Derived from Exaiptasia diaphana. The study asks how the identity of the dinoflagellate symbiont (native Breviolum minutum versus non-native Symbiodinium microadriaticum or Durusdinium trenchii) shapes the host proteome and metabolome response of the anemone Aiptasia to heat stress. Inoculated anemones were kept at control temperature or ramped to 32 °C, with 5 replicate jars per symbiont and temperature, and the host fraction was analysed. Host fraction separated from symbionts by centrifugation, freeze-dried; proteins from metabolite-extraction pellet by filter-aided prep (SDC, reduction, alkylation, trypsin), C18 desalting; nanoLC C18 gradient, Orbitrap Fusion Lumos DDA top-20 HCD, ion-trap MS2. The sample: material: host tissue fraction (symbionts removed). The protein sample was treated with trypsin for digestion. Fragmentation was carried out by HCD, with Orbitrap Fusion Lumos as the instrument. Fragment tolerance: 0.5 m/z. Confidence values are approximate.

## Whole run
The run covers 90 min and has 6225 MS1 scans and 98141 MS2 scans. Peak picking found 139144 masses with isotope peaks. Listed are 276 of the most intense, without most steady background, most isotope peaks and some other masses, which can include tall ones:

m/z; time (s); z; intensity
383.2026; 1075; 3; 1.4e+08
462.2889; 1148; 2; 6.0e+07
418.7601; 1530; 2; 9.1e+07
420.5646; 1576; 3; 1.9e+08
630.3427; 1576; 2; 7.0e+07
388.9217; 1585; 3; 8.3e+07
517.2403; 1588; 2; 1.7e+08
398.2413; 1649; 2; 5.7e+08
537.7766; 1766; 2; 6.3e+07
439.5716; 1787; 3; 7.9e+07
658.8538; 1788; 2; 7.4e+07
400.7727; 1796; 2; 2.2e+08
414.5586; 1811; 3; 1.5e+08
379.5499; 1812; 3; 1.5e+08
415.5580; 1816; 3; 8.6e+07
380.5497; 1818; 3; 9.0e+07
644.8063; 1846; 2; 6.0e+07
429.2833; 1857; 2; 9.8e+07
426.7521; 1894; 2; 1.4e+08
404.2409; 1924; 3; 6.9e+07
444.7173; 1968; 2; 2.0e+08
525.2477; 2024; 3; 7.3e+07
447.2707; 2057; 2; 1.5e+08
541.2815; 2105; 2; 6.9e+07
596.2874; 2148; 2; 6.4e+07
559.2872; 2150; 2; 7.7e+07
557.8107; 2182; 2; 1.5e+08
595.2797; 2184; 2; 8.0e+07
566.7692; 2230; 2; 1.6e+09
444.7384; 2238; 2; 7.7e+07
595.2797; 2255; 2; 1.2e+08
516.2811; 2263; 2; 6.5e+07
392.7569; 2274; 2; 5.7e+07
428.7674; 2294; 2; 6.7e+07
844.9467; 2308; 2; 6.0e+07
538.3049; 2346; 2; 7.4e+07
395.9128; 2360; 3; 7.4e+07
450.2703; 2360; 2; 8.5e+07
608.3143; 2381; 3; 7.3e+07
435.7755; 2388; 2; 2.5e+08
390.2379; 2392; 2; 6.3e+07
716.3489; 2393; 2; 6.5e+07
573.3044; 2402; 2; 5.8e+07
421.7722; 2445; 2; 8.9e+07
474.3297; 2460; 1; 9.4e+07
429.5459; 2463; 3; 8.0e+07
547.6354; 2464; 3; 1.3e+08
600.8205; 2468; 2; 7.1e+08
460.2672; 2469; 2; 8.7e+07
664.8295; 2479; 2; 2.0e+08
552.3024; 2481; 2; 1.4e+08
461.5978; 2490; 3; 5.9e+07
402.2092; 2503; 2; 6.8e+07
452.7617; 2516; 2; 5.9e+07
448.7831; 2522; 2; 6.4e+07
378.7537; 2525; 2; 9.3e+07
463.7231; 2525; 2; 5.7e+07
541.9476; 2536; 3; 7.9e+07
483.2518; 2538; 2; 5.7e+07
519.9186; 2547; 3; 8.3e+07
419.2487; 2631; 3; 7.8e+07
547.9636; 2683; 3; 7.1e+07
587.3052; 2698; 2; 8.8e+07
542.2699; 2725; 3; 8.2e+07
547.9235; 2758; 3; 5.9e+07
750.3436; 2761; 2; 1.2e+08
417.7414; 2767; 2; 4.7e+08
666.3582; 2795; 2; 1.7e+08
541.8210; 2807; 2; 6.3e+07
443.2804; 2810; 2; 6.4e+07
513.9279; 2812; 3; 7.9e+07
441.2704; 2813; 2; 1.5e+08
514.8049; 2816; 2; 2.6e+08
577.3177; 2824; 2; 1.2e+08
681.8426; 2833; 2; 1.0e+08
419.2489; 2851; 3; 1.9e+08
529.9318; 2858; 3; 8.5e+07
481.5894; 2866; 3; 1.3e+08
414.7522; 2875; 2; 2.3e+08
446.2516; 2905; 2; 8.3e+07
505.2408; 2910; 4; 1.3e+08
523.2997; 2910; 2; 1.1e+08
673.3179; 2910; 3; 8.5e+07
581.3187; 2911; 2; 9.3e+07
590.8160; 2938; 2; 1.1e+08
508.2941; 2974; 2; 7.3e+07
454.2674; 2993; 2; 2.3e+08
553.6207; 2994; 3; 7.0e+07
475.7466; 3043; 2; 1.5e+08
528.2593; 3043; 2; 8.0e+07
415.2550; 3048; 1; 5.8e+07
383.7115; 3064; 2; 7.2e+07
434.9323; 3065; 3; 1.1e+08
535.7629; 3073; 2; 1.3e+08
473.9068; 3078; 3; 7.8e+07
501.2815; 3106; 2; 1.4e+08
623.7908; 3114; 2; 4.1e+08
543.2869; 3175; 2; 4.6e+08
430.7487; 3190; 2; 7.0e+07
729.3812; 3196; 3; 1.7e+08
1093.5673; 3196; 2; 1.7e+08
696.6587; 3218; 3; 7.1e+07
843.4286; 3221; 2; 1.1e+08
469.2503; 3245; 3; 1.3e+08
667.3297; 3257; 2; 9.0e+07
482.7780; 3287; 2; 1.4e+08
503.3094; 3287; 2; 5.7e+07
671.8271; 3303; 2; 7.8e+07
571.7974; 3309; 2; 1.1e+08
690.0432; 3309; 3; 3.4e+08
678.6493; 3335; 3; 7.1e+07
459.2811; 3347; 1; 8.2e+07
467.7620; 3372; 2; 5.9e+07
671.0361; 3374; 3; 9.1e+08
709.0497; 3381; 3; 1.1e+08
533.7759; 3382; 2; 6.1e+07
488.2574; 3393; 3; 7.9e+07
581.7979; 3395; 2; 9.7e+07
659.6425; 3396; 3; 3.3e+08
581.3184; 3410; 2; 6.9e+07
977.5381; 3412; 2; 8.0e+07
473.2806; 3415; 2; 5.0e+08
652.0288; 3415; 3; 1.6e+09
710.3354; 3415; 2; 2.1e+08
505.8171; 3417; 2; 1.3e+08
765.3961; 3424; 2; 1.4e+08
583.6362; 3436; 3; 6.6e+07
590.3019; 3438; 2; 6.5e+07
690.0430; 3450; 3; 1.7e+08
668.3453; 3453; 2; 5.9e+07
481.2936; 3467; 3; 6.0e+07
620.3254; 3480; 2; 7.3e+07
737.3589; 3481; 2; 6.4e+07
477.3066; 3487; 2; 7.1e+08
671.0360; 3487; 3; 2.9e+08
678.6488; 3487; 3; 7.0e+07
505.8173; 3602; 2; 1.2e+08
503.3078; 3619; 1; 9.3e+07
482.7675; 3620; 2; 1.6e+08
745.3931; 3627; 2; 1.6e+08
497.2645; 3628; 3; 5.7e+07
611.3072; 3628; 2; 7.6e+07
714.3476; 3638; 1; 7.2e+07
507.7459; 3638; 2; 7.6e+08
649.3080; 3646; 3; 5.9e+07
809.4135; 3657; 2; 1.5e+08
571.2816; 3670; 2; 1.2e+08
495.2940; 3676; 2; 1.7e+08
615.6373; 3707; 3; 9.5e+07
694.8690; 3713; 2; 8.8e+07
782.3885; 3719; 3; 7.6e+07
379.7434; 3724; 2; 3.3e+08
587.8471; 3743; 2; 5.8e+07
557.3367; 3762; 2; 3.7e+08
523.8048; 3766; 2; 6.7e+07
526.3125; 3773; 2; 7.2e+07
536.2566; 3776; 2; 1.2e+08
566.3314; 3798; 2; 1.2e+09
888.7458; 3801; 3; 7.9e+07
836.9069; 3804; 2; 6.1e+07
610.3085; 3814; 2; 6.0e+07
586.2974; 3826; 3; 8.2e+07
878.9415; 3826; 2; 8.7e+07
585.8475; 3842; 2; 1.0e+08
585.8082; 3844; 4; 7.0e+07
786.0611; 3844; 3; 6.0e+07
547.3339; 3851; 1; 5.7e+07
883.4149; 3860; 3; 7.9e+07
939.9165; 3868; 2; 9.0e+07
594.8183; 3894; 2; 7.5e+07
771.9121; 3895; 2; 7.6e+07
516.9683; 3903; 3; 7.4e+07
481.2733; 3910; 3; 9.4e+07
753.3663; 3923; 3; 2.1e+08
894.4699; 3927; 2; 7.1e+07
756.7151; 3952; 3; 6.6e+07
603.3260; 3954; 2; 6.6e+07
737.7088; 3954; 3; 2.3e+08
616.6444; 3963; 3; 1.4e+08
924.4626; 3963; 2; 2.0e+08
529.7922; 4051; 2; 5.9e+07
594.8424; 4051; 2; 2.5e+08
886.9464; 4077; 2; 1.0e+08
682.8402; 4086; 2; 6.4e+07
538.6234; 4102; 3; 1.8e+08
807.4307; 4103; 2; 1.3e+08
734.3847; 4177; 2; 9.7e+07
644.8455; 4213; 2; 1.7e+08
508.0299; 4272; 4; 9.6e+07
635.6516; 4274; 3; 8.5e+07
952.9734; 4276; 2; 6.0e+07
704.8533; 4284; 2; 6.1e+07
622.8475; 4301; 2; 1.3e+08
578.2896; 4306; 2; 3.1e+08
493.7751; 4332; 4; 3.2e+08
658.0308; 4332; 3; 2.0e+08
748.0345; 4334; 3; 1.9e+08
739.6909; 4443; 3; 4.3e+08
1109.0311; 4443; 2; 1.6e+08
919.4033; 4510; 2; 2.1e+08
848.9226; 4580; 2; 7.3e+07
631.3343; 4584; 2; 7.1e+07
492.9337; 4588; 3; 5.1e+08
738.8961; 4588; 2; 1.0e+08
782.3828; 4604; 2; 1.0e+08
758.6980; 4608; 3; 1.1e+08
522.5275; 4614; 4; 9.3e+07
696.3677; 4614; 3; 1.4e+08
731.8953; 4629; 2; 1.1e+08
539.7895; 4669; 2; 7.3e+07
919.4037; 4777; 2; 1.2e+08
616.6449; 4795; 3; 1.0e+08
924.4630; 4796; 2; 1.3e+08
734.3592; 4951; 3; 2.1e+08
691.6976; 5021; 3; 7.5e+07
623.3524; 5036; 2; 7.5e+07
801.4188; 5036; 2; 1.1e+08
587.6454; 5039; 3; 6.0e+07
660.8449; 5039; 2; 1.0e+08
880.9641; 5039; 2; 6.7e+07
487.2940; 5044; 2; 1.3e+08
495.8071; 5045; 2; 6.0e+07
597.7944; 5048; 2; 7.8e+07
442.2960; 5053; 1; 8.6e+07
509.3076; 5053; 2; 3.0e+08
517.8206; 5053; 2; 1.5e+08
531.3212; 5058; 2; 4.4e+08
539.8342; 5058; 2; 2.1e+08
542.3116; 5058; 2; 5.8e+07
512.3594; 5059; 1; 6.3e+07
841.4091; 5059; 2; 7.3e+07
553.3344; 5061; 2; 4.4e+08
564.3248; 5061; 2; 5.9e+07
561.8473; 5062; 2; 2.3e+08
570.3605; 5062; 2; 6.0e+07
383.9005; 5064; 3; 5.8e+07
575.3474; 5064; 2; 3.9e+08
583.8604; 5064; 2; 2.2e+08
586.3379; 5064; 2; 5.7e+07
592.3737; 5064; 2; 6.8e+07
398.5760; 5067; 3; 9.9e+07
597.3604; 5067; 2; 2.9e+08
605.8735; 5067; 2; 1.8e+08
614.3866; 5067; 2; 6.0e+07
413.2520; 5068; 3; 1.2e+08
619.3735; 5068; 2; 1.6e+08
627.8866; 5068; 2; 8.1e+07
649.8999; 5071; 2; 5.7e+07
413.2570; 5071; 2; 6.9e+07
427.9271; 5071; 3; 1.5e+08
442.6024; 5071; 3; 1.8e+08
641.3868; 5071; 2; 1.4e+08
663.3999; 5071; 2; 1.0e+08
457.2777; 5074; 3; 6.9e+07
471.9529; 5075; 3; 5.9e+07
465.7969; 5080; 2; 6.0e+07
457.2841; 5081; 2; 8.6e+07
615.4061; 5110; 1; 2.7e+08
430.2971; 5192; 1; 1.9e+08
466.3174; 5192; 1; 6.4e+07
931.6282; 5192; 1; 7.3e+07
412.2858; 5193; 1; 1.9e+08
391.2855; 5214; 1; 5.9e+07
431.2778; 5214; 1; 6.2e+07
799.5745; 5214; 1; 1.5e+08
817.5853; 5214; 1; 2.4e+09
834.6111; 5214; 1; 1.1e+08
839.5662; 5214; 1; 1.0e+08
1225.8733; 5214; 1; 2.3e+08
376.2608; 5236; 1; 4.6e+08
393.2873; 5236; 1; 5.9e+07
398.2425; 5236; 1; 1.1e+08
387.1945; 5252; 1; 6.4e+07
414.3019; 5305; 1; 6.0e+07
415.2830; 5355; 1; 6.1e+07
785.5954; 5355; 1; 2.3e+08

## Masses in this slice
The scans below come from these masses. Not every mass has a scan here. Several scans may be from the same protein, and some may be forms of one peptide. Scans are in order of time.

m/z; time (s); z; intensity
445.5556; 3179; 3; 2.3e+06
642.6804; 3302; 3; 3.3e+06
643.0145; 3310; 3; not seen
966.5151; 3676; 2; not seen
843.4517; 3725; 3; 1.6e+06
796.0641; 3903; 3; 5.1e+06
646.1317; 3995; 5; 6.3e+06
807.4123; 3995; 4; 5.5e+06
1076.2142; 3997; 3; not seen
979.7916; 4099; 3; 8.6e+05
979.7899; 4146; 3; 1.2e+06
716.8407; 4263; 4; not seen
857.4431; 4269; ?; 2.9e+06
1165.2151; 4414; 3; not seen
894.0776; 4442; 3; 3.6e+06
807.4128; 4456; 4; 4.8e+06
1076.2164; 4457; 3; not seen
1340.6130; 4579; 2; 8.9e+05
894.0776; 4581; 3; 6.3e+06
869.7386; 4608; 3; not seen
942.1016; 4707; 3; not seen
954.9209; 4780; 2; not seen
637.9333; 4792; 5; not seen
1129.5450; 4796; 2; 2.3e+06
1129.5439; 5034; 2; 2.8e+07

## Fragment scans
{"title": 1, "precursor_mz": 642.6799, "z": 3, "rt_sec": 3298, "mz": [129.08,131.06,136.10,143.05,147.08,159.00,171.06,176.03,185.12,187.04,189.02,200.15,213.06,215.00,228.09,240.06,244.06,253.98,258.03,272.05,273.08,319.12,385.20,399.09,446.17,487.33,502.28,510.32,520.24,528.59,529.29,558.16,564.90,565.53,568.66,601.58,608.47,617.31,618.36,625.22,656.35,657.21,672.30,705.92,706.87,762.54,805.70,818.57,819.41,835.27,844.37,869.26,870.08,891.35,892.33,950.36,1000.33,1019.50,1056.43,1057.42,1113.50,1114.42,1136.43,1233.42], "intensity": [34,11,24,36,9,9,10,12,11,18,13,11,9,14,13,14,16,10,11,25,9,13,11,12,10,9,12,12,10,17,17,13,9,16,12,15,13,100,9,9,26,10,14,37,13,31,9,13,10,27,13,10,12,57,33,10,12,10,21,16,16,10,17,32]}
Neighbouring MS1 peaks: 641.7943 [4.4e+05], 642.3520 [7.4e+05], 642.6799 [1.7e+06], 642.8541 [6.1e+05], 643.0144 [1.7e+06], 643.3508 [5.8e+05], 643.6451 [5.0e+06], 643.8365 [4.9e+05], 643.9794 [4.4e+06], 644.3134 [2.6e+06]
Labelled peaks: y1 (147.08), y2 (244.06), y8 (891.35), y8^2 (446.17), y9 (1019.50), y9^2 (510.32), y11^2 (656.35), y12^2 (705.92), y13^2 (762.54), b2 (189.02), y1-18 (129.08), b2-18 (171.06), b3-18 (272.05), b4-18 (385.20), b11-18^2 (601.58), imm(Y) (136.10), y8+i (892.33)
Peptide call: STTLIVYEKPSFTNTPK
Probability: 99%
Source protein: Ig-like domain-containing protein (A0A913YIU1)

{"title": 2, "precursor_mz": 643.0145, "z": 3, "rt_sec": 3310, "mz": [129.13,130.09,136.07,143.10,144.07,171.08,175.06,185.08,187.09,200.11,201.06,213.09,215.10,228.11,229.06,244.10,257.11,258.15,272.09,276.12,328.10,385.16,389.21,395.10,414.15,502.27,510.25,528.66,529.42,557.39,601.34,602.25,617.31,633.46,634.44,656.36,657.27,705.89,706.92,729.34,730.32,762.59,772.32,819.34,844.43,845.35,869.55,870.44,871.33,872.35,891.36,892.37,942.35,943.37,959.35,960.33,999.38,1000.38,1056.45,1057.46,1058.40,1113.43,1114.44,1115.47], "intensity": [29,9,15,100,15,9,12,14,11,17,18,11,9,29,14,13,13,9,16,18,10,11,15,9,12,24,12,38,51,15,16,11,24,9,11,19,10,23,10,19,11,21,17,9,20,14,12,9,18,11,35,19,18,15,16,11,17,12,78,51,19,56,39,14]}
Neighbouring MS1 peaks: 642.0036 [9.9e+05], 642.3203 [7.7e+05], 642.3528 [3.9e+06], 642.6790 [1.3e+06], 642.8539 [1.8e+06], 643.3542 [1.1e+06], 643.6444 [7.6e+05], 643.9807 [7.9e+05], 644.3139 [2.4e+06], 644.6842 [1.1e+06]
Labelled peaks: y2 (244.10), y8 (891.36), y9^2 (510.25), y11^2 (656.36), y12^2 (705.89), y13^2 (762.59), y14^2 (819.34), y15^2 (869.55), y1-18 (129.13), b2-18 (171.08), b3-18 (272.09), b4-18 (385.16), imm(Y) (136.07), y8+i (892.37)
Peptide call: STTLIVYEKPSFTNTPK as its M+1 isotope
Probability: 99%
Source protein: Ig-like domain-containing protein (A0A913YIU1)

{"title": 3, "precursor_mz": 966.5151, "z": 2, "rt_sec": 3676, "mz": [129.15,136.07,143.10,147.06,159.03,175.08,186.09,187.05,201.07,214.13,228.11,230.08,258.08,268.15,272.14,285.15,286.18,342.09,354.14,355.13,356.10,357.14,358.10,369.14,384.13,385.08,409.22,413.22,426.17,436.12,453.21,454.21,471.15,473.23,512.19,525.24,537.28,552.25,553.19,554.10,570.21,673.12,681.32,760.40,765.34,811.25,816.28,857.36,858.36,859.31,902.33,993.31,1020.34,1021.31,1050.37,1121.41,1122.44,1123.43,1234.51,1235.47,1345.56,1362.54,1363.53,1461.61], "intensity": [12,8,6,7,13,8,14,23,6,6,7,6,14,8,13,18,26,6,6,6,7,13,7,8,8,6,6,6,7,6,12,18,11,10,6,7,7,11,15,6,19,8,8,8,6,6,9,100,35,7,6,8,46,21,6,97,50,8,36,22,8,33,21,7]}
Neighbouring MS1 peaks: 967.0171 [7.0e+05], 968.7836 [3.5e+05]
Labelled peaks: y1 (175.08), y2 (272.14), y4 (473.23), y7 (760.40), y8 (857.36), y9 (1020.34), y10 (1121.41), y11 (1234.51), y12 (1362.54), y13 (1461.61), b2 (187.05), b3 (286.18), b4 (357.14), b5 (471.15), b6 (570.21), b8 (811.25), y3-17 (369.14), y12-17 (1345.56), b3-18 (268.15), b5-18 (453.21), b5-17 (454.21), b6-18 (552.25), b6-17 (553.19), b7-17 (681.32), a2 (159.03), a3 (258.08), imm(Y) (136.07), b6-17+i (554.10), y8+i (858.36), y9+i (1021.31), y10+i (1122.44), y11+i (1235.47), y12+i (1363.53)
Peptide call: SVVANVQITYPSTVSNPR
Probability: 99%
Source protein: Ig-like domain-containing protein (A0A913YIU1)

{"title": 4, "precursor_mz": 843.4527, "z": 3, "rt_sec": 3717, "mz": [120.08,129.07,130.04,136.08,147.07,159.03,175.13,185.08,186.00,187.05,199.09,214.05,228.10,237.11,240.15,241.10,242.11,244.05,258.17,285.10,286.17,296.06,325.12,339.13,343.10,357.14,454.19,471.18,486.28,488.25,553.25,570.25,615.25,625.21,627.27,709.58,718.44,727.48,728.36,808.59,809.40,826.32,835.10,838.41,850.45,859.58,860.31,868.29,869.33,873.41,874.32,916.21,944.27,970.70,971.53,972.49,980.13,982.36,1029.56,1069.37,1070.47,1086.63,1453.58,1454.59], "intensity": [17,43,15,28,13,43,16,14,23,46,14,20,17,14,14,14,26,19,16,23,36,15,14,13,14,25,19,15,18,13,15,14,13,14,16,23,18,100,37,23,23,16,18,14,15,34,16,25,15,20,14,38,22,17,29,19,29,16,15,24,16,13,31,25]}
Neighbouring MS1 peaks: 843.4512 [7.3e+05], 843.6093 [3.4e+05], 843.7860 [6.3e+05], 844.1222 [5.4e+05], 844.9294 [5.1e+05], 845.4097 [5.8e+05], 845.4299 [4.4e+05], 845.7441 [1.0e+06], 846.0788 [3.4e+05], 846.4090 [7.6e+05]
Compared with scan 3, this peptide measures about 596.32 Da heavier. The peaks in common include scan 3's b2, b3, b4, b5 and b6. Shifted by that mass: scan 3's y2 to 868.29 (y7 here), y4 to 1069.37 (y9 here), y8 to 1453.58 (y13 here).
Labelled peaks: y1 (147.07), y4 (486.28), y5 (615.25), y7 (868.29), y8 (982.36), y9 (1069.37), y13 (1453.58), y13^2 (727.48), y15^2 (859.58), y16^2 (916.21), y17^2 (980.13), y18^2 (1029.56), y19^2 (1086.63), b2 (187.05), b3 (286.17), b4 (357.14), b5 (471.18), b6 (570.25), y1-18 (129.07), b4-18 (339.13), b5-17 (454.19), b6-17 (553.25), a2 (159.03), a3 or y2-18 (258.17), y7-18 or y15-18^2 (850.45), imm(Y) (136.08), y7+i (869.33), y13+i (1454.59)
Peptide call: SVVANVQITYPSTVSNPREPLEK
Probability: 99%
Source protein: Ig-like domain-containing protein (A0A913YIU1)

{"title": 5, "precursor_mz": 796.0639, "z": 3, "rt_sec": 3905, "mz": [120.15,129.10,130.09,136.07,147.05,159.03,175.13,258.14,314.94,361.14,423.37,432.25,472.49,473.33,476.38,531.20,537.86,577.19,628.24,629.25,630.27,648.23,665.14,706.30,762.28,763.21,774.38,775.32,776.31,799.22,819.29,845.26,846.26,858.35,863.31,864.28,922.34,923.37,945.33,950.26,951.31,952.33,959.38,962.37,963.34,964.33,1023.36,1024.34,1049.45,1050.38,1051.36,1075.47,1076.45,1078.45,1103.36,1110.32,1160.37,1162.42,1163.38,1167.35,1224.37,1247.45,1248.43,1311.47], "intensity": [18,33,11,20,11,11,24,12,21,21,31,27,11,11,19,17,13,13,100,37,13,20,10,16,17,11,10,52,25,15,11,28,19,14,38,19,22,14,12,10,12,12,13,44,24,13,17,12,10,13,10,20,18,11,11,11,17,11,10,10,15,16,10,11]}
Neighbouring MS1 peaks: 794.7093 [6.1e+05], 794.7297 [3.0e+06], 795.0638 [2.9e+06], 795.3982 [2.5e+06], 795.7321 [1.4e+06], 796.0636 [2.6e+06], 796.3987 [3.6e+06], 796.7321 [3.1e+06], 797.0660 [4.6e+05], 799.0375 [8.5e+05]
Labelled peaks: y1 (175.13), y3 (361.14), y5 (531.20), y6 (628.24), y7 (775.32), y8 (922.34), y9 (1023.36), y10 (1110.32), y11 (1167.35), y12 (1224.37), y13 (1311.47), b4 (577.19), b5 (648.23), b7 (863.31), b7^2 (432.25), b8 (962.37), b9 (1075.47), b10 (1162.42), b20^2 (1049.45), b7-18 (845.26), b8-17 (945.33), b6 or y15^2 (762.28), imm(Y) (136.07), y6+i (629.25), y7+i (776.31), b7+i (864.28), y8+i (923.37), b8+i (963.34), y9+i (1024.34), b9+i (1076.45), b10+i (1163.38)
Peptide call: KD[Carbamidomethyl]LYANTVLSGGSTM[Oxidation]FPGIADR
Probability: 55%
Alternative assignments: [Carbamidomethyl]-KDLYANTVLSGGSTM[Oxidation]FPGIADR 15%
The fragments leave the site open.
Source protein: a variant or close relative of Actin (A0A913Y8A7), if the peptide is right

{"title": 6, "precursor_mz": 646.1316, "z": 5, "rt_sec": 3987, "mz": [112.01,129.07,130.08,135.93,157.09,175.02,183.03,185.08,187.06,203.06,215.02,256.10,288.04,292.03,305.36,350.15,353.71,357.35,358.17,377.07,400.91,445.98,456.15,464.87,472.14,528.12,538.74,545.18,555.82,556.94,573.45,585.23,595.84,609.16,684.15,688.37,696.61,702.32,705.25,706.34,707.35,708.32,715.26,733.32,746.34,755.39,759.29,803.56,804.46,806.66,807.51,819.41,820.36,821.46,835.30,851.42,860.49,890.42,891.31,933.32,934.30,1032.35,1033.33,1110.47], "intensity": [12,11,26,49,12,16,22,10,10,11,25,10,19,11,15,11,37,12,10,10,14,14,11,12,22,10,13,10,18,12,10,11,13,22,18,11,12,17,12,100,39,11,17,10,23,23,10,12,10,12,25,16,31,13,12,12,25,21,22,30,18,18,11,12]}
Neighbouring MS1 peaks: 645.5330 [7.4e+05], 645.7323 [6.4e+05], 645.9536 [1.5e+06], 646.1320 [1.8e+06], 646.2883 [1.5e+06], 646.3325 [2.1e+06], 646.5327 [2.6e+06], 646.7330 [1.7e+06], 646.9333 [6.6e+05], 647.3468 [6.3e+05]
Labelled peaks: y1 (175.02), y2 (288.04), y5 (609.16), y6 (706.34), y6^2 (353.71), y7 (819.41), y8 (890.42), y10 (1110.47), y10^2 (555.82), b2 (203.06), b6-18 (585.23), b5 or y4 (472.14), imm(Y) (135.93), y6+i (707.35)
Peptide call: TTGIVMDSGDGVSH[Carbamidomethyl]TVPIYEGYALPHAILR
Probability: 15%
Alternative assignments: TTGIVMDSGD[Carbamidomethyl]GVSHTVPIYEGYALPHAILR 5%; TTGIVMD[Carbamidomethyl]SGDGVSHTVPIYEGYALPHAILR 5%
The fragments leave the site open.
Source protein: Actin (A0A913Y8A7), if the peptide is right

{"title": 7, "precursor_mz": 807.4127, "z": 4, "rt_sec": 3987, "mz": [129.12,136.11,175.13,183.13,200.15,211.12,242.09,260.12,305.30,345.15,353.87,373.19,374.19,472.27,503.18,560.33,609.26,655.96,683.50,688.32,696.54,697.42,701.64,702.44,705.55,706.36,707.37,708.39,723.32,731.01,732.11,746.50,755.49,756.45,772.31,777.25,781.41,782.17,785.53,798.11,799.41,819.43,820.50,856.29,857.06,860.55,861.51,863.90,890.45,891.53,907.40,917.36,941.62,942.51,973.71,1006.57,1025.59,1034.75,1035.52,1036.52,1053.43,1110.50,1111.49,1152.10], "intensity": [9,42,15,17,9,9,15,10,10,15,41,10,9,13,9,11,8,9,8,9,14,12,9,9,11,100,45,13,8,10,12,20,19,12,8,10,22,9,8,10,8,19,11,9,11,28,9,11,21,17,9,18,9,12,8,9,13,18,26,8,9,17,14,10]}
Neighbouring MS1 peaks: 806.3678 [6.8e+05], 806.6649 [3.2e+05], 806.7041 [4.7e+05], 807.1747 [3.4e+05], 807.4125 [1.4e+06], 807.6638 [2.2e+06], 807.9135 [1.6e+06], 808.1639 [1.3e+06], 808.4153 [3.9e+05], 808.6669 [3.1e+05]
Labelled peaks: y1 (175.13), y5 (609.26), y5^2 (305.30), y6 (706.36), y6^2 (353.87), y7 (819.43), y8 (890.45), y9 (1053.43), y10 (1110.50), y16^2 (907.40), b3 (260.12), b4 (373.19), y6-18 (688.32), y9-18 (1035.52), b3-18 (242.09), y4 or b5 (472.27), b17^2 or y15^2 (856.29), imm(Y) (136.11), y6+i (707.37), y7+i (820.50), y9-18+i (1036.52), y10+i (1111.49)
Peptide call: TTGIVMDSGDGVSH[Carbamidomethyl]TVPIYEGYALPHAILR
Probability: 20%
Alternative assignments: TTGIVMDSGD[Carbamidomethyl]GVSHTVPIYEGYALPHAILR 5%; TTGIVMD[Carbamidomethyl]SGDGVSHTVPIYEGYALPHAILR 5%
The fragments leave the site open.
Source protein: Actin (A0A913Y8A7), if the peptide is right

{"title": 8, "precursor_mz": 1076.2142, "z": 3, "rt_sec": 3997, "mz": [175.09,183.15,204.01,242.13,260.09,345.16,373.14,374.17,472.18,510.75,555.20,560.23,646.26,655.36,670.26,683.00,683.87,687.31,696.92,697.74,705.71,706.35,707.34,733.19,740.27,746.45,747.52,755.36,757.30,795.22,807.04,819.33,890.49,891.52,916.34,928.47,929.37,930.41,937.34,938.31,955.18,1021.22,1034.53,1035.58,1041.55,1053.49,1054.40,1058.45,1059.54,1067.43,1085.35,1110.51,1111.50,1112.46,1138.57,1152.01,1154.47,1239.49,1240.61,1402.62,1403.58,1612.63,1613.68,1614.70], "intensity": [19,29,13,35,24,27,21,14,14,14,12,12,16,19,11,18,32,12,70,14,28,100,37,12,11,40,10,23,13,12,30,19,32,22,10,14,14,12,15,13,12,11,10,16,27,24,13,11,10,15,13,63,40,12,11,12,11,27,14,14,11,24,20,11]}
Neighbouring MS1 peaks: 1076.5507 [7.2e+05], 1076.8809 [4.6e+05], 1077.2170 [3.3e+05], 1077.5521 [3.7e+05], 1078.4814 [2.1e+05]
Labelled peaks: y1 (175.09), y6 (706.35), y7 (819.33), y8 (890.49), y9 (1053.49), y10 (1110.51), y11 (1239.49), y12 (1402.62), y14^2 (807.04), y21^2 (1154.47), b3 (260.09), b4 (373.14), y9-18 (1035.58), b7-18 (757.30), a4 (345.16), b5 or y4 (472.18), y6+i (707.34), y8+i (891.52), y9+i (1054.40), y10+i (1111.50), y11+i (1240.61), y12+i (1403.58)
Peptide call: TTGIVMD[Carbamidomethyl]SGDGVSHTVPIYEGYALPHAILR
Probability: 20%
Alternative assignments: TTGIVMDSGDGVSH[Carbamidomethyl]TVPIYEGYALPHAILR 5%
The fragments leave the site open.
Source protein: Actin (A0A913Y8A7), if the peptide is right

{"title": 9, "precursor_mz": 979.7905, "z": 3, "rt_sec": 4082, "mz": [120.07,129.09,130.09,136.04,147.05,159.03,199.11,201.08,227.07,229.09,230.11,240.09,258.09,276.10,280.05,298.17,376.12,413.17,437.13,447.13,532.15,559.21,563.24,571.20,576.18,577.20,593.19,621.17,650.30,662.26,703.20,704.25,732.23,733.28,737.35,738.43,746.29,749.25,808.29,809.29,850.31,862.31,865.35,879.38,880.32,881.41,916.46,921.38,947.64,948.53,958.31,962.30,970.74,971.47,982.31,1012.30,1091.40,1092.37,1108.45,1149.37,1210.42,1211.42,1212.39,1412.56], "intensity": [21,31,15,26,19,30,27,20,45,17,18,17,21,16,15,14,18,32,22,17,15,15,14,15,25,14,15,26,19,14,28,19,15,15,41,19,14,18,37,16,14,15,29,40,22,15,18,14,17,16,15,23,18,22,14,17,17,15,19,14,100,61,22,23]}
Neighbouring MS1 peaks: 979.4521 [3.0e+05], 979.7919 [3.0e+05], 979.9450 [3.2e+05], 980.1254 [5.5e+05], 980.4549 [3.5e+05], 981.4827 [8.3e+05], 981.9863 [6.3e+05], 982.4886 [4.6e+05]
Labelled peaks: y1 (147.05), y2 (276.10), y5 (563.24), y6 (650.30), y7 (737.35), y8 (808.29), y9 (879.38), y11 (1108.45), b5^2 (376.12), b6 (850.31), b7 (921.38), b9 (1149.37), y1-18 (129.09), y2-18 (258.09), y9-17 (862.31), y11-17 (1091.40), b2-17 (298.17), b4-17 (571.20), a1 (159.03), imm(F) (120.07), imm(Y) (136.04), y7+i (738.43), y8+i (809.29), y9+i (880.32)
Peptide call: E[Carbamidomethyl]KLC[Carbamidomethyl]YVALDFEQEM[Oxidation]QTAASSSSLEK
Probability: 55%
Alternative assignments: [Carbamidomethyl]-EKLC[Carbamidomethyl]YVALDFEQEM[Oxidation]QTAASSSSLEK 15%
The fragments leave the site open.
Source protein: a variant or close relative of Actin (A0A913Y8A7), if the peptide is right

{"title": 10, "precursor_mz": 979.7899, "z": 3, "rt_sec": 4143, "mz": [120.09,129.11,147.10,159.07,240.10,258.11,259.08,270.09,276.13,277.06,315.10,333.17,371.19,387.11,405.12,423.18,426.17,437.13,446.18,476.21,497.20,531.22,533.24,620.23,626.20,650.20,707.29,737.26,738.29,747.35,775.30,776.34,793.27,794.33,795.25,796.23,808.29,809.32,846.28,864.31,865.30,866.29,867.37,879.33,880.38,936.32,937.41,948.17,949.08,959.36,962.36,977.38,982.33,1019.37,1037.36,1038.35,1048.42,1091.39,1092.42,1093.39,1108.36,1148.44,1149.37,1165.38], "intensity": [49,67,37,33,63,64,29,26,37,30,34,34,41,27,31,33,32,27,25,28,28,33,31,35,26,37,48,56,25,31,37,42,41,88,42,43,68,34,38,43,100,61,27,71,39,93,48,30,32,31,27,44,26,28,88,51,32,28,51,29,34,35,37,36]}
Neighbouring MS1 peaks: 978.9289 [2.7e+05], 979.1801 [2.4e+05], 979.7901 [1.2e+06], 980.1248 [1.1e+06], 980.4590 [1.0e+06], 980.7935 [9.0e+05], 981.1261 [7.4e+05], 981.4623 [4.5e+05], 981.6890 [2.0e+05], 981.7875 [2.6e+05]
Labelled peaks: y1 (147.10), y2 (333.17), y3 (446.18), y4 (533.24), y5 (620.23), y6 (707.29), y7 (794.33), y8 (865.30), y9 (936.32), y10 (1037.36), y11 (1165.38), b2 (258.11), b3 (371.19), b4 (531.22), b6 (793.27), b7 (864.31), b8 (977.38), b9 (1092.42), y10-18 (1019.37), b6-18 (775.30), b7-18 (846.28), b8-18 (959.36), imm(F) (120.09), y7+i (795.25), y8+i (866.29), y9+i (937.41), y10+i (1038.35), b9+i (1093.39)
Peptide call: EKLC[Carbamidomethyl]YVALDFEQEM[Oxidation]QTAASSSSLE[Carbamidomethyl]K
Probability: 75%
Source protein: a variant or close relative of Actin (A0A913Y8A7), if the peptide is right

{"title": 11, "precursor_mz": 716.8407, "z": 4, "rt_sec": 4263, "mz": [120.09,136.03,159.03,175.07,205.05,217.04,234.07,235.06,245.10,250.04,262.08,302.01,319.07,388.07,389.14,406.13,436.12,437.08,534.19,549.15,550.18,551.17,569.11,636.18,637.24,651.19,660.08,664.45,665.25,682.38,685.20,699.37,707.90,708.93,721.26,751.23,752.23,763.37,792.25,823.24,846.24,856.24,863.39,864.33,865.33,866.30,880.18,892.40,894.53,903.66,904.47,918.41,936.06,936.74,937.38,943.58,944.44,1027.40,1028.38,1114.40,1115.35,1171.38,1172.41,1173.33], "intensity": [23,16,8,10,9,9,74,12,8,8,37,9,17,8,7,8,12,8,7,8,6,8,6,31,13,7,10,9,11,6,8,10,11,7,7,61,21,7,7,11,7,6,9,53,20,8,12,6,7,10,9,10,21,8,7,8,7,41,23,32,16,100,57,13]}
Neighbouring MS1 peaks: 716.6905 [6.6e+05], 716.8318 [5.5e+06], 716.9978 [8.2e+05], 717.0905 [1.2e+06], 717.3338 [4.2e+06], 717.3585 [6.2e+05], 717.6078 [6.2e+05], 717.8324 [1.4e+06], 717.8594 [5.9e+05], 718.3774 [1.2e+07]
Labelled peaks: y7 (721.26), y8 (792.25), y9 (863.39), b7 (864.33), imm(F) (120.09), imm(Y) (136.03), b7+i (865.33)
Peptide call: EKLC[Carbamidomethyl]YVALDFEQEM[Oxidation]QTAAASSSLEK
Probability: 90%
Source protein: Actin (A0A913Y8A7)

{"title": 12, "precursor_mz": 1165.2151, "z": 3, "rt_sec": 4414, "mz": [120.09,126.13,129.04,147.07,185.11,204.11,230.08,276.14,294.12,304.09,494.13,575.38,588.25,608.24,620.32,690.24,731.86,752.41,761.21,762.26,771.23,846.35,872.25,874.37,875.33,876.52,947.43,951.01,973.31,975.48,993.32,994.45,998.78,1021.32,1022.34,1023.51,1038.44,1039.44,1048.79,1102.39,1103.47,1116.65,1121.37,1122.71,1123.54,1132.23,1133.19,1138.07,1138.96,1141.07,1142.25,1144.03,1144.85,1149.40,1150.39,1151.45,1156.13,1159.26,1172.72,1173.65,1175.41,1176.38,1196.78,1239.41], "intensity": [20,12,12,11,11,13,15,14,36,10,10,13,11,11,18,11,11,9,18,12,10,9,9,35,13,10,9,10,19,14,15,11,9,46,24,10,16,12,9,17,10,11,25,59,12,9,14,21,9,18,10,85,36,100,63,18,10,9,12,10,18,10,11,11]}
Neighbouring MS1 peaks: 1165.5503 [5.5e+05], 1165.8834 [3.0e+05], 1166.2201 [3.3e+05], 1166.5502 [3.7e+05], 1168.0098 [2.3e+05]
Labelled peaks: y1 (147.07), y2 (294.12), y3^2 (204.11), y4 (494.13), y5 (608.24), y6 (771.23), y7 (872.25), y8 (973.31), y9 (1102.39), y10 (1239.41), y10^2 (620.32), y17^2 (951.01), b2 (304.09), b5 (690.24), b6 (761.21), b7 (874.37), b8 (1021.32), b9 (1149.40), b9^2 (575.38), b21^2 (1196.78), a7 (846.35), precursor-18^3 (1159.26), b7+i (875.33), b8+i (1022.34), y9+i (1103.47), b9+i (1150.39)
Peptide call: FRC[Carbamidomethyl]PEALFQPSFLGM[Oxidation]ESAGIHETTYNSIM[Oxidation]K
Probability: 99%
Source protein: a variant or close relative of Actin (A0A913Y8A7)

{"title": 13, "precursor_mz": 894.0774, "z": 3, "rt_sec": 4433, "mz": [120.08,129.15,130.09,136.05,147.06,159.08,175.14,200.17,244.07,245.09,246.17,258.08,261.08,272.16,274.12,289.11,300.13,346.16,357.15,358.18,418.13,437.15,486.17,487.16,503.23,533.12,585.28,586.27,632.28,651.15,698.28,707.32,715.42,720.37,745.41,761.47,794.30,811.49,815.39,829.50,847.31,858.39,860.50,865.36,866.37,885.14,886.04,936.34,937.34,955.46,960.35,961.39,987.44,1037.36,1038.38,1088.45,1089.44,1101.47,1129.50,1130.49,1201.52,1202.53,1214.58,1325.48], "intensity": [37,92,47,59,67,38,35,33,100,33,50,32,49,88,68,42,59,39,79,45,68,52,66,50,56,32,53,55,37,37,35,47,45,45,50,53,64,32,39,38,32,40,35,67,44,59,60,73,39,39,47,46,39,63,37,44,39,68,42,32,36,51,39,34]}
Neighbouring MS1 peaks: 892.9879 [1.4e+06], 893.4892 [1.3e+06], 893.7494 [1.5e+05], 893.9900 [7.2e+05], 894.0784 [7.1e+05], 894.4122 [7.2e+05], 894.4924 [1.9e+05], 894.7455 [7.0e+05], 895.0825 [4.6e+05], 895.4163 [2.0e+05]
Labelled peaks: nothing assigned
Peptide call: unidentified

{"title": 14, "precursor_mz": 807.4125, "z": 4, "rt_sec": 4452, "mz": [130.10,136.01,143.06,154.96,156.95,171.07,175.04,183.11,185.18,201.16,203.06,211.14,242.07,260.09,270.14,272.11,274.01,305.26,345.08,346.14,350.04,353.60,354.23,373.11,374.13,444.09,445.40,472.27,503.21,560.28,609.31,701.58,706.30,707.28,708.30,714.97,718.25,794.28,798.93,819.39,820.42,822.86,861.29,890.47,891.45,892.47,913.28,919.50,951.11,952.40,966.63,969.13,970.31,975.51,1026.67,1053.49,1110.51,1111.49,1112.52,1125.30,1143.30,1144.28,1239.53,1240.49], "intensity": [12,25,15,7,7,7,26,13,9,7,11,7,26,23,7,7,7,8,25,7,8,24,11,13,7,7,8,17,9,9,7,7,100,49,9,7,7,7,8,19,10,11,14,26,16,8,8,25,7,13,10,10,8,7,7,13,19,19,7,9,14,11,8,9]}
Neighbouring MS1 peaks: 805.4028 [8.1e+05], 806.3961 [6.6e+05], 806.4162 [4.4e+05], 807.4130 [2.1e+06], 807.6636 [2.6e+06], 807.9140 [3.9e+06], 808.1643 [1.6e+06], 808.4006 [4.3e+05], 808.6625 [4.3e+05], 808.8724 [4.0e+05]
Labelled peaks: y1 (175.04), y3^2 (201.16), y4 (472.27), y5 (609.31), y5^2 (305.26), y6 (706.30), y6^2 (353.60), y7 (819.39), y8 (890.47), y9 (1053.49), y10 (1110.51), y11 (1239.53), y26^3 (952.40), b2 (203.06), b3 (260.09), b4 (373.11), b7 (718.25), y1-18 (156.95), y2-18 (270.14), b3-18 (242.07), b16-18^2 (798.93), imm(Y) (136.01), y6+i (707.28), y7+i (820.42), y8+i (891.45)
Peptide call: TTGIVMDSGDGVSH[Carbamidomethyl]TVPIYEGYALPHAILR
Probability: 25%
Alternative assignments: TTGIVMDSGD[Carbamidomethyl]GVSHTVPIYEGYALPHAILR 25%; TTGIVMD[Carbamidomethyl]SGDGVSHTVPIYEGYALPHAILR 10%
The fragments leave the site open.
Source protein: Actin (A0A913Y8A7), if the peptide is right

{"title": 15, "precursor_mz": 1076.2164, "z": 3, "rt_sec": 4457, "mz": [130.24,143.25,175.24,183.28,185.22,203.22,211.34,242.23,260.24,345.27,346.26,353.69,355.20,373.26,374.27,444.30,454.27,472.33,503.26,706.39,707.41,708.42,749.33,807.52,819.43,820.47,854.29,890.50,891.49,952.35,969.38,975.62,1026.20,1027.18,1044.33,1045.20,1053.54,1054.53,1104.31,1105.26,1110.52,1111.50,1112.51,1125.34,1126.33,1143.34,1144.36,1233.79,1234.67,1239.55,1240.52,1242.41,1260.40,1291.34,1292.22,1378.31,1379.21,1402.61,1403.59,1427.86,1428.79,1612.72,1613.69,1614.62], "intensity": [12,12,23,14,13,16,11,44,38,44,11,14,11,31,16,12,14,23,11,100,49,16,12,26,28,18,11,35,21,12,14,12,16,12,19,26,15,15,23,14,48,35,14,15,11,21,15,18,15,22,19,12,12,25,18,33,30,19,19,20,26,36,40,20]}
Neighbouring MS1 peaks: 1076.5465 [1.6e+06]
Labelled peaks: y6 (706.39), y6^2 (353.69), y7 (819.43), y8 (890.50), y9 (1053.54), y10 (1110.52), y11 (1239.55), y12 (1402.61), y14 (1612.72), y26^2 (1427.86), y26^3 (952.35), b2 (203.22), b3 (260.24), b4 (373.26), b4-18 (355.20), a5 (444.30), y1 or a2 (175.24), y4-18 or b5-18 (454.27), y4 or b5 (472.33), y25^2 or b26^2 (1378.31), y6+i (707.41), y7+i (820.47), y8+i (891.49), y10+i (1111.50), y11+i (1240.52), y12+i (1403.59), y14+i (1613.69)
Peptide call: TTGIVMDSGDGVSH[Carbamidomethyl]TVPIYEGYALPHAILR
Probability: 25%
Alternative assignments: TTGIVMDSGD[Carbamidomethyl]GVSHTVPIYEGYALPHAILR 20%; TTGIVMD[Carbamidomethyl]SGDGVSHTVPIYEGYALPHAILR 20%
The fragments leave the site open.
Source protein: Actin (A0A913Y8A7), if the peptide is right

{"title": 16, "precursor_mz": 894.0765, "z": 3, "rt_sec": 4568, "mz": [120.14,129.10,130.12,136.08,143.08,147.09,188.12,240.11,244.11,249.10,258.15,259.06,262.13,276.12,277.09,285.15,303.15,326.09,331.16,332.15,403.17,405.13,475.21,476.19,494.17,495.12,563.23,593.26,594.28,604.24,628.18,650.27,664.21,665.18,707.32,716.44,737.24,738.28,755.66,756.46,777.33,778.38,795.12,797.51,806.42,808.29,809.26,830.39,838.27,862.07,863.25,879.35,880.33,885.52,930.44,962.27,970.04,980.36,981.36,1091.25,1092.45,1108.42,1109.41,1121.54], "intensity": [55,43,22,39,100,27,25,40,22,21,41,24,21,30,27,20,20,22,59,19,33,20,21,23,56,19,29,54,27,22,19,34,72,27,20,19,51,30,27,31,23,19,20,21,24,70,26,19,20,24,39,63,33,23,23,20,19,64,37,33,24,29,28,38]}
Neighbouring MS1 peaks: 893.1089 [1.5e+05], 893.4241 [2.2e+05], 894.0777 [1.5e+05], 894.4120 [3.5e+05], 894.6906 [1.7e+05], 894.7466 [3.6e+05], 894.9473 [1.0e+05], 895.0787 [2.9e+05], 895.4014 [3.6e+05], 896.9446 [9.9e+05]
Labelled peaks: y1 (147.09), y2 (276.12), y4 (476.19), y5 (563.23), y6 (650.27), y7 (737.24), y8 (808.29), y9 (879.35), y10 (980.36), y11 (1108.42), y12^2 (628.18), b2 (331.16), b3 (494.17), b4 (593.26), b5 (664.21), b6 (777.33), y1-18 (129.10), a1 (143.08), a2 (303.15), imm(F) (120.14), imm(Y) (136.08), b3+i (495.12), b4+i (594.28), b5+i (665.18), y7+i (738.28), y8+i (809.26), y9+i (880.33), y10+i (981.36)
Peptide call: [Carbamidomethyl]-LC[Carbamidomethyl]YVALDFEQEM[Oxidation]QTAASSSSLEK
Probability: 90%
Source protein: a variant or close relative of Actin (A0A913Y8A7)

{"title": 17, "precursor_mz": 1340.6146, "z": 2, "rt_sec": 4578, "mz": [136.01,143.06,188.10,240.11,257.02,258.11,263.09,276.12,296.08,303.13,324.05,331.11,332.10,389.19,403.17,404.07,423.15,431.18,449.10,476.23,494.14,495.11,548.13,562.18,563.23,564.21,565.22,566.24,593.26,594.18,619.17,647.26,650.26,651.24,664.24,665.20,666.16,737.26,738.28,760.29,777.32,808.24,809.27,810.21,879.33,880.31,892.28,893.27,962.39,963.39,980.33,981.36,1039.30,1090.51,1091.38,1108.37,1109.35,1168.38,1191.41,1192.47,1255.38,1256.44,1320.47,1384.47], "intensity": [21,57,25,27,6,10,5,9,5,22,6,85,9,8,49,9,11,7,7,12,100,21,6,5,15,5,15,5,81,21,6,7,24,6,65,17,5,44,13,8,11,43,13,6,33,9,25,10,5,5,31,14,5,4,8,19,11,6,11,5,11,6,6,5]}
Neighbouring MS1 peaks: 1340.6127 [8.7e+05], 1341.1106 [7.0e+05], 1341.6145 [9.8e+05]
Same neutral mass as scan 16, at another charge and at about the same time. Shared peaks include that scan's y4, y5, y6, y7, y8, y9, y10 and y11.
Labelled peaks: y2 (276.12), y3 (389.19), y4 (476.23), y5 (563.23), y6 (650.26), y7 (737.26), y8 (808.24), y9 (879.33), y10 (980.33), y11 (1108.37), y13 (1384.47), b2 (331.11), b3 (494.14), b4 (593.26), b5 (664.24), b6 (777.32), b7 (892.28), b8 (1039.30), b9 (1168.38), y2-18 (258.11), y10-18 (962.39), y11-18 (1090.51), y11-17 (1091.38), y12-18^2 (619.17), b5-17 (647.26), b6-17 (760.29), a1 (143.06), a2 (303.13), a4 (565.22), y12 or y22^2 (1255.38), imm(Y) (136.01), b3+i (495.11), y5+i (564.21), b4+i (594.18), y6+i (651.24), b5+i (665.20), y7+i (738.28), y8+i (809.27), y9+i (880.31), b7+i (893.27), y10+i (981.36), y11+i (1109.35)
Peptide call: [Carbamidomethyl]-LC[Carbamidomethyl]YVALDFEQEM[Oxidation]QTAASSSSLEK
Probability: 90%
Source protein: a variant or close relative of Actin (A0A913Y8A7)

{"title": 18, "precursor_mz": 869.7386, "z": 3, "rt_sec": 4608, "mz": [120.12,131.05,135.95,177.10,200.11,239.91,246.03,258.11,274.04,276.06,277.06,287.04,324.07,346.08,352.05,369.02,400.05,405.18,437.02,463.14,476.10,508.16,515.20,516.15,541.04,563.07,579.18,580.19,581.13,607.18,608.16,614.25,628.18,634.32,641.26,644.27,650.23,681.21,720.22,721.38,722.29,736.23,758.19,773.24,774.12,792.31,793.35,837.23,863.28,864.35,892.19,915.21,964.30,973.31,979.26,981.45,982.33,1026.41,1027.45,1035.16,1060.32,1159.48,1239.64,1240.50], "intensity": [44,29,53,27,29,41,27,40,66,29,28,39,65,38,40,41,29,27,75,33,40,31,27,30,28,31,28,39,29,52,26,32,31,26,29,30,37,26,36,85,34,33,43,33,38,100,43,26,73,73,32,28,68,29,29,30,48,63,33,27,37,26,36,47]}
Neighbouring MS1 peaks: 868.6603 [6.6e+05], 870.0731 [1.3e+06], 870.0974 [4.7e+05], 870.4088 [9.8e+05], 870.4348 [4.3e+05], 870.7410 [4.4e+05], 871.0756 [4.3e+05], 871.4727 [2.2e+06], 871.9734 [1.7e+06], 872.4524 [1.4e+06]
Compared with scan 11, the neutral mass is about 257.14 Da lighter. The peaks in common include scan 11's y7, y8 and y9. Moved by the same mass: that scan's b7 to 607.18 (b5 here).
Labelled peaks: y2 (276.06), y4 (476.10), y5 (563.07), y6 (650.23), y7 (721.38), y8 (792.31), y9 (863.28), y10 (964.30), b2 (274.04), b3 (437.02), b5 (607.18), b6 (720.22), b8 (982.33), b12^2 (758.19), b17^2 (979.26), a2 (246.03), a5 (579.18), imm(F) (120.12), imm(Y) (135.95), b5+i (608.16), y7+i (722.29), y8+i (793.35)
Peptide call: LC[Carbamidomethyl]YVALDFEQEM[Oxidation]QTAAASSSLEK
Probability: 99%
Source protein: Actin (A0A913Y8A7)

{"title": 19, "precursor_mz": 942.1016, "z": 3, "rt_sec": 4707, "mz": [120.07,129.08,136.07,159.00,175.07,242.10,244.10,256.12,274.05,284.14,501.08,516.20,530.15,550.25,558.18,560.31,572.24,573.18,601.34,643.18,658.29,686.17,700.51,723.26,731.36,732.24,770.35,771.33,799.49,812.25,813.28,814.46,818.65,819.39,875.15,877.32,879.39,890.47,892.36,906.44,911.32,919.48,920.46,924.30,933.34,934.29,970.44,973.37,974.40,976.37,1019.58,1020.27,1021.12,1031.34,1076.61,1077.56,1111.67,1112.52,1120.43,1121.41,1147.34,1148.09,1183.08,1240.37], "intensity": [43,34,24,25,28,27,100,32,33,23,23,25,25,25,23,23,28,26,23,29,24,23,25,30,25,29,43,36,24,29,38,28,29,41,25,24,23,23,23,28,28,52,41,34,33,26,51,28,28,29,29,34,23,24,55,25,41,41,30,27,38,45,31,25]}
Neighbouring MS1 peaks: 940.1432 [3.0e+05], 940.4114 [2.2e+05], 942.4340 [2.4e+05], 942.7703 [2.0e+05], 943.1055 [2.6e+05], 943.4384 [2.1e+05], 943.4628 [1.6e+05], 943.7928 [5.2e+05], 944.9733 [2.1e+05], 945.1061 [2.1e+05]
Labelled peaks: nothing assigned
Peptide call: no peptide assigned

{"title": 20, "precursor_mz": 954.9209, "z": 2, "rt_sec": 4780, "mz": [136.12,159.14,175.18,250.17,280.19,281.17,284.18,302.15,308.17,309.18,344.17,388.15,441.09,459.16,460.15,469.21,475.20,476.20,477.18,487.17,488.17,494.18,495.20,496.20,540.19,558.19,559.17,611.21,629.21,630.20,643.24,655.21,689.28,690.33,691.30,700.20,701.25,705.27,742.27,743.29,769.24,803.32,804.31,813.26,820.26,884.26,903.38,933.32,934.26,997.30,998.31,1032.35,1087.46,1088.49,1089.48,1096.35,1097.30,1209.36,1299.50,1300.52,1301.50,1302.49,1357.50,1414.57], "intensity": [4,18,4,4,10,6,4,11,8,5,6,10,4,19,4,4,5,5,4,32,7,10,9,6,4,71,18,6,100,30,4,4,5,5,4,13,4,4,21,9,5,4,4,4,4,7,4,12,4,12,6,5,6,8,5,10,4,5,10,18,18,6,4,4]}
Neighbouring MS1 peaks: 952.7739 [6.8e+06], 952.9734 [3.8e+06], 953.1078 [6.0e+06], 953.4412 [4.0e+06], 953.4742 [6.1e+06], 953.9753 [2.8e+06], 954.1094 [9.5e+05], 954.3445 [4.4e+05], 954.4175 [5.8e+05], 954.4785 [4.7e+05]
Labelled peaks: y6 (655.21), y7 (769.24), y8 (884.26), y9 (997.30), y10 (1096.35), b3 (344.17), b4 (459.16), b5 (558.19), b6 (629.21), b7 (700.20), b8 (813.26), y4-17 (494.18), b4-18 (441.09), b5-18 (540.19), b6-18 (611.21), b4+i (460.15), b5+i (559.17), b6+i (630.20), b7+i (701.25), y9+i (998.31), y10+i (1097.30)
Peptide call: [Acetyl]-ADDDVAALVIDNGSGM[Oxidation]C[Carbamidomethyl]K
Probability: 99%
Source protein: a variant or close relative of Actin (A0A913Y8A7)

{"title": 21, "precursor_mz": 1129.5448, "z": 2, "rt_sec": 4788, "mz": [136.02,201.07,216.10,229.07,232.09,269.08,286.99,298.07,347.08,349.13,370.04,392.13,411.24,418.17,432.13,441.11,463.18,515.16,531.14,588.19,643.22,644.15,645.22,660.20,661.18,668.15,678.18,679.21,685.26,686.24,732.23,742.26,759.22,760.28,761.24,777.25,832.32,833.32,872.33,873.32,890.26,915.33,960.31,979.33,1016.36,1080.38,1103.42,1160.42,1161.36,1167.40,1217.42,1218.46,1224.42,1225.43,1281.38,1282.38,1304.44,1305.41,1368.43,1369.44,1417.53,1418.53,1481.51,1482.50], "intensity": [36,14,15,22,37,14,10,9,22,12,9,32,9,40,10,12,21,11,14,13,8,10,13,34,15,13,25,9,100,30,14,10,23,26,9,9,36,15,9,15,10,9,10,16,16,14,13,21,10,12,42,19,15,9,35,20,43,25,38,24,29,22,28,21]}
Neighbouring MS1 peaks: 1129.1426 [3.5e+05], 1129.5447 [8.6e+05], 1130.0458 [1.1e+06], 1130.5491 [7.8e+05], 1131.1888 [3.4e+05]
Labelled peaks: y2 (347.08), y3 (418.17), y4 (531.14), y5 (588.19), y6 (685.26), y7 (832.32), y8 (979.33), y9 (1080.38), y10 (1167.40), y11 (1224.42), y12 (1281.38), y13 (1368.43), y14 (1481.51), b2 (229.07), b3 (392.13), b4 (463.18), b6 (678.18), b7 (777.25), b8 (890.26), y6-17 (668.15), b6-18 (660.20), b7-18 (759.22), b7-17 (760.28), b8-18 (872.33), b8-17 (873.32), b9-17 (960.31), b10-18 (1016.36), b12-18 (1160.42), a2 (201.07), imm(Y) (136.02), b6+i (679.21), y6+i (686.24), b7-17+i (761.24), y7+i (833.32), b12-18+i (1161.36), y11+i (1225.43), y12+i (1282.38), y13+i (1369.44), y14+i (1482.50)
Peptide call: DLYANTVLSGGSTM[Oxidation]FPGIAD[Carbamidomethyl]R
Probability: 45%
Source protein: a variant or close relative of Actin (A0A913Y8A7), if the peptide is right

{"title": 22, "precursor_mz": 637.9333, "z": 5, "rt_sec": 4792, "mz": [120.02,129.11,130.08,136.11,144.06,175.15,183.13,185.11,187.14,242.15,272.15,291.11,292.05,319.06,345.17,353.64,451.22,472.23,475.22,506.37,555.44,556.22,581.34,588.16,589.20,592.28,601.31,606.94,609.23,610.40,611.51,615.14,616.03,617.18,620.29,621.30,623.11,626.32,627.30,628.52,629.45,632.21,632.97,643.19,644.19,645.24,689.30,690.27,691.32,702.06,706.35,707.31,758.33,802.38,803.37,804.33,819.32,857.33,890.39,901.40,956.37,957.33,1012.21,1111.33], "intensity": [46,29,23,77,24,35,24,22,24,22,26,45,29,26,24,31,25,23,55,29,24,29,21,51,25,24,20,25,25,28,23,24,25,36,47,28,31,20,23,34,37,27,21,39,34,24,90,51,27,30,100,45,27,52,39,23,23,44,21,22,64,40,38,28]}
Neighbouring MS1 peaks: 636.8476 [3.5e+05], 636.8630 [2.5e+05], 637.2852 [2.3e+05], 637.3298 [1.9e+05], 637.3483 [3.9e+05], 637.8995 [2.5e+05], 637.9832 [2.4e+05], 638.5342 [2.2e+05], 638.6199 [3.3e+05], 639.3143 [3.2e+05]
Labelled peaks: y1 (175.15), y5 (609.23), y6 (706.35), y7 (819.32), y8 (890.39), y12^2 (702.06), y5-17 (592.28), b2-18 (185.11), b3-18 (242.15), b6-18 (601.31), y4 or b5 (472.23), imm(F) (120.02), imm(Y) (136.11), y6+i (707.31)
Peptide call: TTGIVFDSGDGVSHTVPIYEGYALPHAIIR
Probability: 90%
Source protein: a variant or close relative of Actin (A0A913Y8A7)

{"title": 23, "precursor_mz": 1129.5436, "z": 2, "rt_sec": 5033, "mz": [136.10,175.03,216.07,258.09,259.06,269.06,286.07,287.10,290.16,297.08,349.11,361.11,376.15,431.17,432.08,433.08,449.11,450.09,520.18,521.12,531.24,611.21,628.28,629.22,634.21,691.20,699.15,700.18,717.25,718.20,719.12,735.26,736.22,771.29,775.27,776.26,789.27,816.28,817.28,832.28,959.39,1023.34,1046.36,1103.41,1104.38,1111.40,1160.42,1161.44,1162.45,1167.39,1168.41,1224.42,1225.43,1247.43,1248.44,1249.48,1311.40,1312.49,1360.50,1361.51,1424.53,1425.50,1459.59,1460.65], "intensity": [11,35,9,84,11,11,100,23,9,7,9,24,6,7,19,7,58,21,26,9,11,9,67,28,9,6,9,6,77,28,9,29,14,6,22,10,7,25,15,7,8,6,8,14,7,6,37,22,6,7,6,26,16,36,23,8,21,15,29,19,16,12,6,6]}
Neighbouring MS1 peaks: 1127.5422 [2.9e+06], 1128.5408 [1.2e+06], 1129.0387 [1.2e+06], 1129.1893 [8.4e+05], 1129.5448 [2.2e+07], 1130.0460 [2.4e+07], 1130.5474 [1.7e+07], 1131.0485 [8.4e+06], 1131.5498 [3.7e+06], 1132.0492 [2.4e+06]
Labelled peaks: y1 (175.03), y2 (290.16), y3 (361.11), y5 (531.24), y6 (628.28), y7 (775.27), y9 (1023.34), y11 (1167.39), y12 (1224.42), y13 (1311.40), y14 (1424.53), b2 (286.07), b3 (449.11), b4 (520.18), b5 (634.21), b6 (735.26), y6-17 (611.21), b2-17 (269.06), b3-18 (431.17), b3-17 (432.08), b6-18 (717.25), b7-18 (816.28), a2 (258.09), imm(Y) (136.10), b3-17+i (433.08), b3+i (450.09), b4+i (521.12), y6+i (629.22), b6+i (736.22), y7+i (776.26), y11+i (1168.41), y12+i (1225.43), y13+i (1312.49), y14+i (1425.50)
Peptide call: [Carbamidomethyl]-DLYANTVLSGGSTM[Oxidation]FPGIADR
Probability: 55%
Alternative assignments: D[Carbamidomethyl]LYANTVLSGGSTM[Oxidation]FPGIADR 20%
The fragments leave the site open.
Source protein: a variant or close relative of Actin (A0A913Y8A7), if the peptide is right

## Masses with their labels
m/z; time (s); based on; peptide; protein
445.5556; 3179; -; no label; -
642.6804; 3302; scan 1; STTLIVYEKPSFTNTPK; Ig-like domain-containing protein (A0A913YIU1)
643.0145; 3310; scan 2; STTLIVYEKPSFTNTPK as its M+1 isotope; Ig-like domain-containing protein (A0A913YIU1)
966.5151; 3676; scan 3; SVVANVQITYPSTVSNPR; Ig-like domain-containing protein (A0A913YIU1)
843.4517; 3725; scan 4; SVVANVQITYPSTVSNPREPLEK; Ig-like domain-containing protein (A0A913YIU1)
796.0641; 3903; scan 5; KD[Carbamidomethyl]LYANTVLSGGSTM[Oxidation]FPGIADR (uncertain); a variant or close relative of Actin (A0A913Y8A7), if the peptide is right
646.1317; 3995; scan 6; TTGIVMDSGDGVSH[Carbamidomethyl]TVPIYEGYALPHAILR (only a guess); Actin (A0A913Y8A7), if the peptide is right
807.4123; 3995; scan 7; TTGIVMDSGDGVSH[Carbamidomethyl]TVPIYEGYALPHAILR (only a guess); Actin (A0A913Y8A7), if the peptide is right
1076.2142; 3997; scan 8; TTGIVMD[Carbamidomethyl]SGDGVSHTVPIYEGYALPHAILR (only a guess); Actin (A0A913Y8A7), if the peptide is right
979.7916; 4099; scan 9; E[Carbamidomethyl]KLC[Carbamidomethyl]YVALDFEQEM[Oxidation]QTAASSSSLEK (uncertain); a variant or close relative of Actin (A0A913Y8A7), if the peptide is right
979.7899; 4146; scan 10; EKLC[Carbamidomethyl]YVALDFEQEM[Oxidation]QTAASSSSLE[Carbamidomethyl]K (uncertain); a variant or close relative of Actin (A0A913Y8A7), if the peptide is right
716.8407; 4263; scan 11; EKLC[Carbamidomethyl]YVALDFEQEM[Oxidation]QTAAASSSLEK; Actin (A0A913Y8A7)
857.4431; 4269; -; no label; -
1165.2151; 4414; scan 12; FRC[Carbamidomethyl]PEALFQPSFLGM[Oxidation]ESAGIHETTYNSIM[Oxidation]K; a variant or close relative of Actin (A0A913Y8A7)
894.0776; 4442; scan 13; no label; -
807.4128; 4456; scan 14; TTGIVMDSGDGVSH[Carbamidomethyl]TVPIYEGYALPHAILR (only a guess); Actin (A0A913Y8A7), if the peptide is right
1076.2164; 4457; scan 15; TTGIVMDSGDGVSH[Carbamidomethyl]TVPIYEGYALPHAILR (only a guess); Actin (A0A913Y8A7), if the peptide is right
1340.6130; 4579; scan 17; [Carbamidomethyl]-LC[Carbamidomethyl]YVALDFEQEM[Oxidation]QTAASSSSLEK; a variant or close relative of Actin (A0A913Y8A7)
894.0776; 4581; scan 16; [Carbamidomethyl]-LC[Carbamidomethyl]YVALDFEQEM[Oxidation]QTAASSSSLEK; a variant or close relative of Actin (A0A913Y8A7)
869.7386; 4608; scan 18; LC[Carbamidomethyl]YVALDFEQEM[Oxidation]QTAAASSSLEK; Actin (A0A913Y8A7)
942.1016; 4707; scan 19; no label; -
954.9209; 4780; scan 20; [Acetyl]-ADDDVAALVIDNGSGM[Oxidation]C[Carbamidomethyl]K; a variant or close relative of Actin (A0A913Y8A7)
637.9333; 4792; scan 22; TTGIVFDSGDGVSHTVPIYEGYALPHAIIR; a variant or close relative of Actin (A0A913Y8A7)
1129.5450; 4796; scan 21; DLYANTVLSGGSTM[Oxidation]FPGIAD[Carbamidomethyl]R (only a guess); a variant or close relative of Actin (A0A913Y8A7), if the peptide is right
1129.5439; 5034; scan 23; [Carbamidomethyl]-DLYANTVLSGGSTM[Oxidation]FPGIADR (uncertain); a variant or close relative of Actin (A0A913Y8A7), if the peptide is right

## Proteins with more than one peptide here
- Scans 1, 2, 3 and 4: 3 peptides of Ig-like domain-containing protein (A0A913YIU1). These scans cover residues 159-175 and 317-339 of its 508 residues.
- Scans 11, 12, 16, 17, 18, 20 and 22: 6 peptides of Actin (A0A913Y8A7) or of its close relatives. Scans 5, 6, 7, 8, 9, 10, 14, 15, 21 and 23 may belong here too.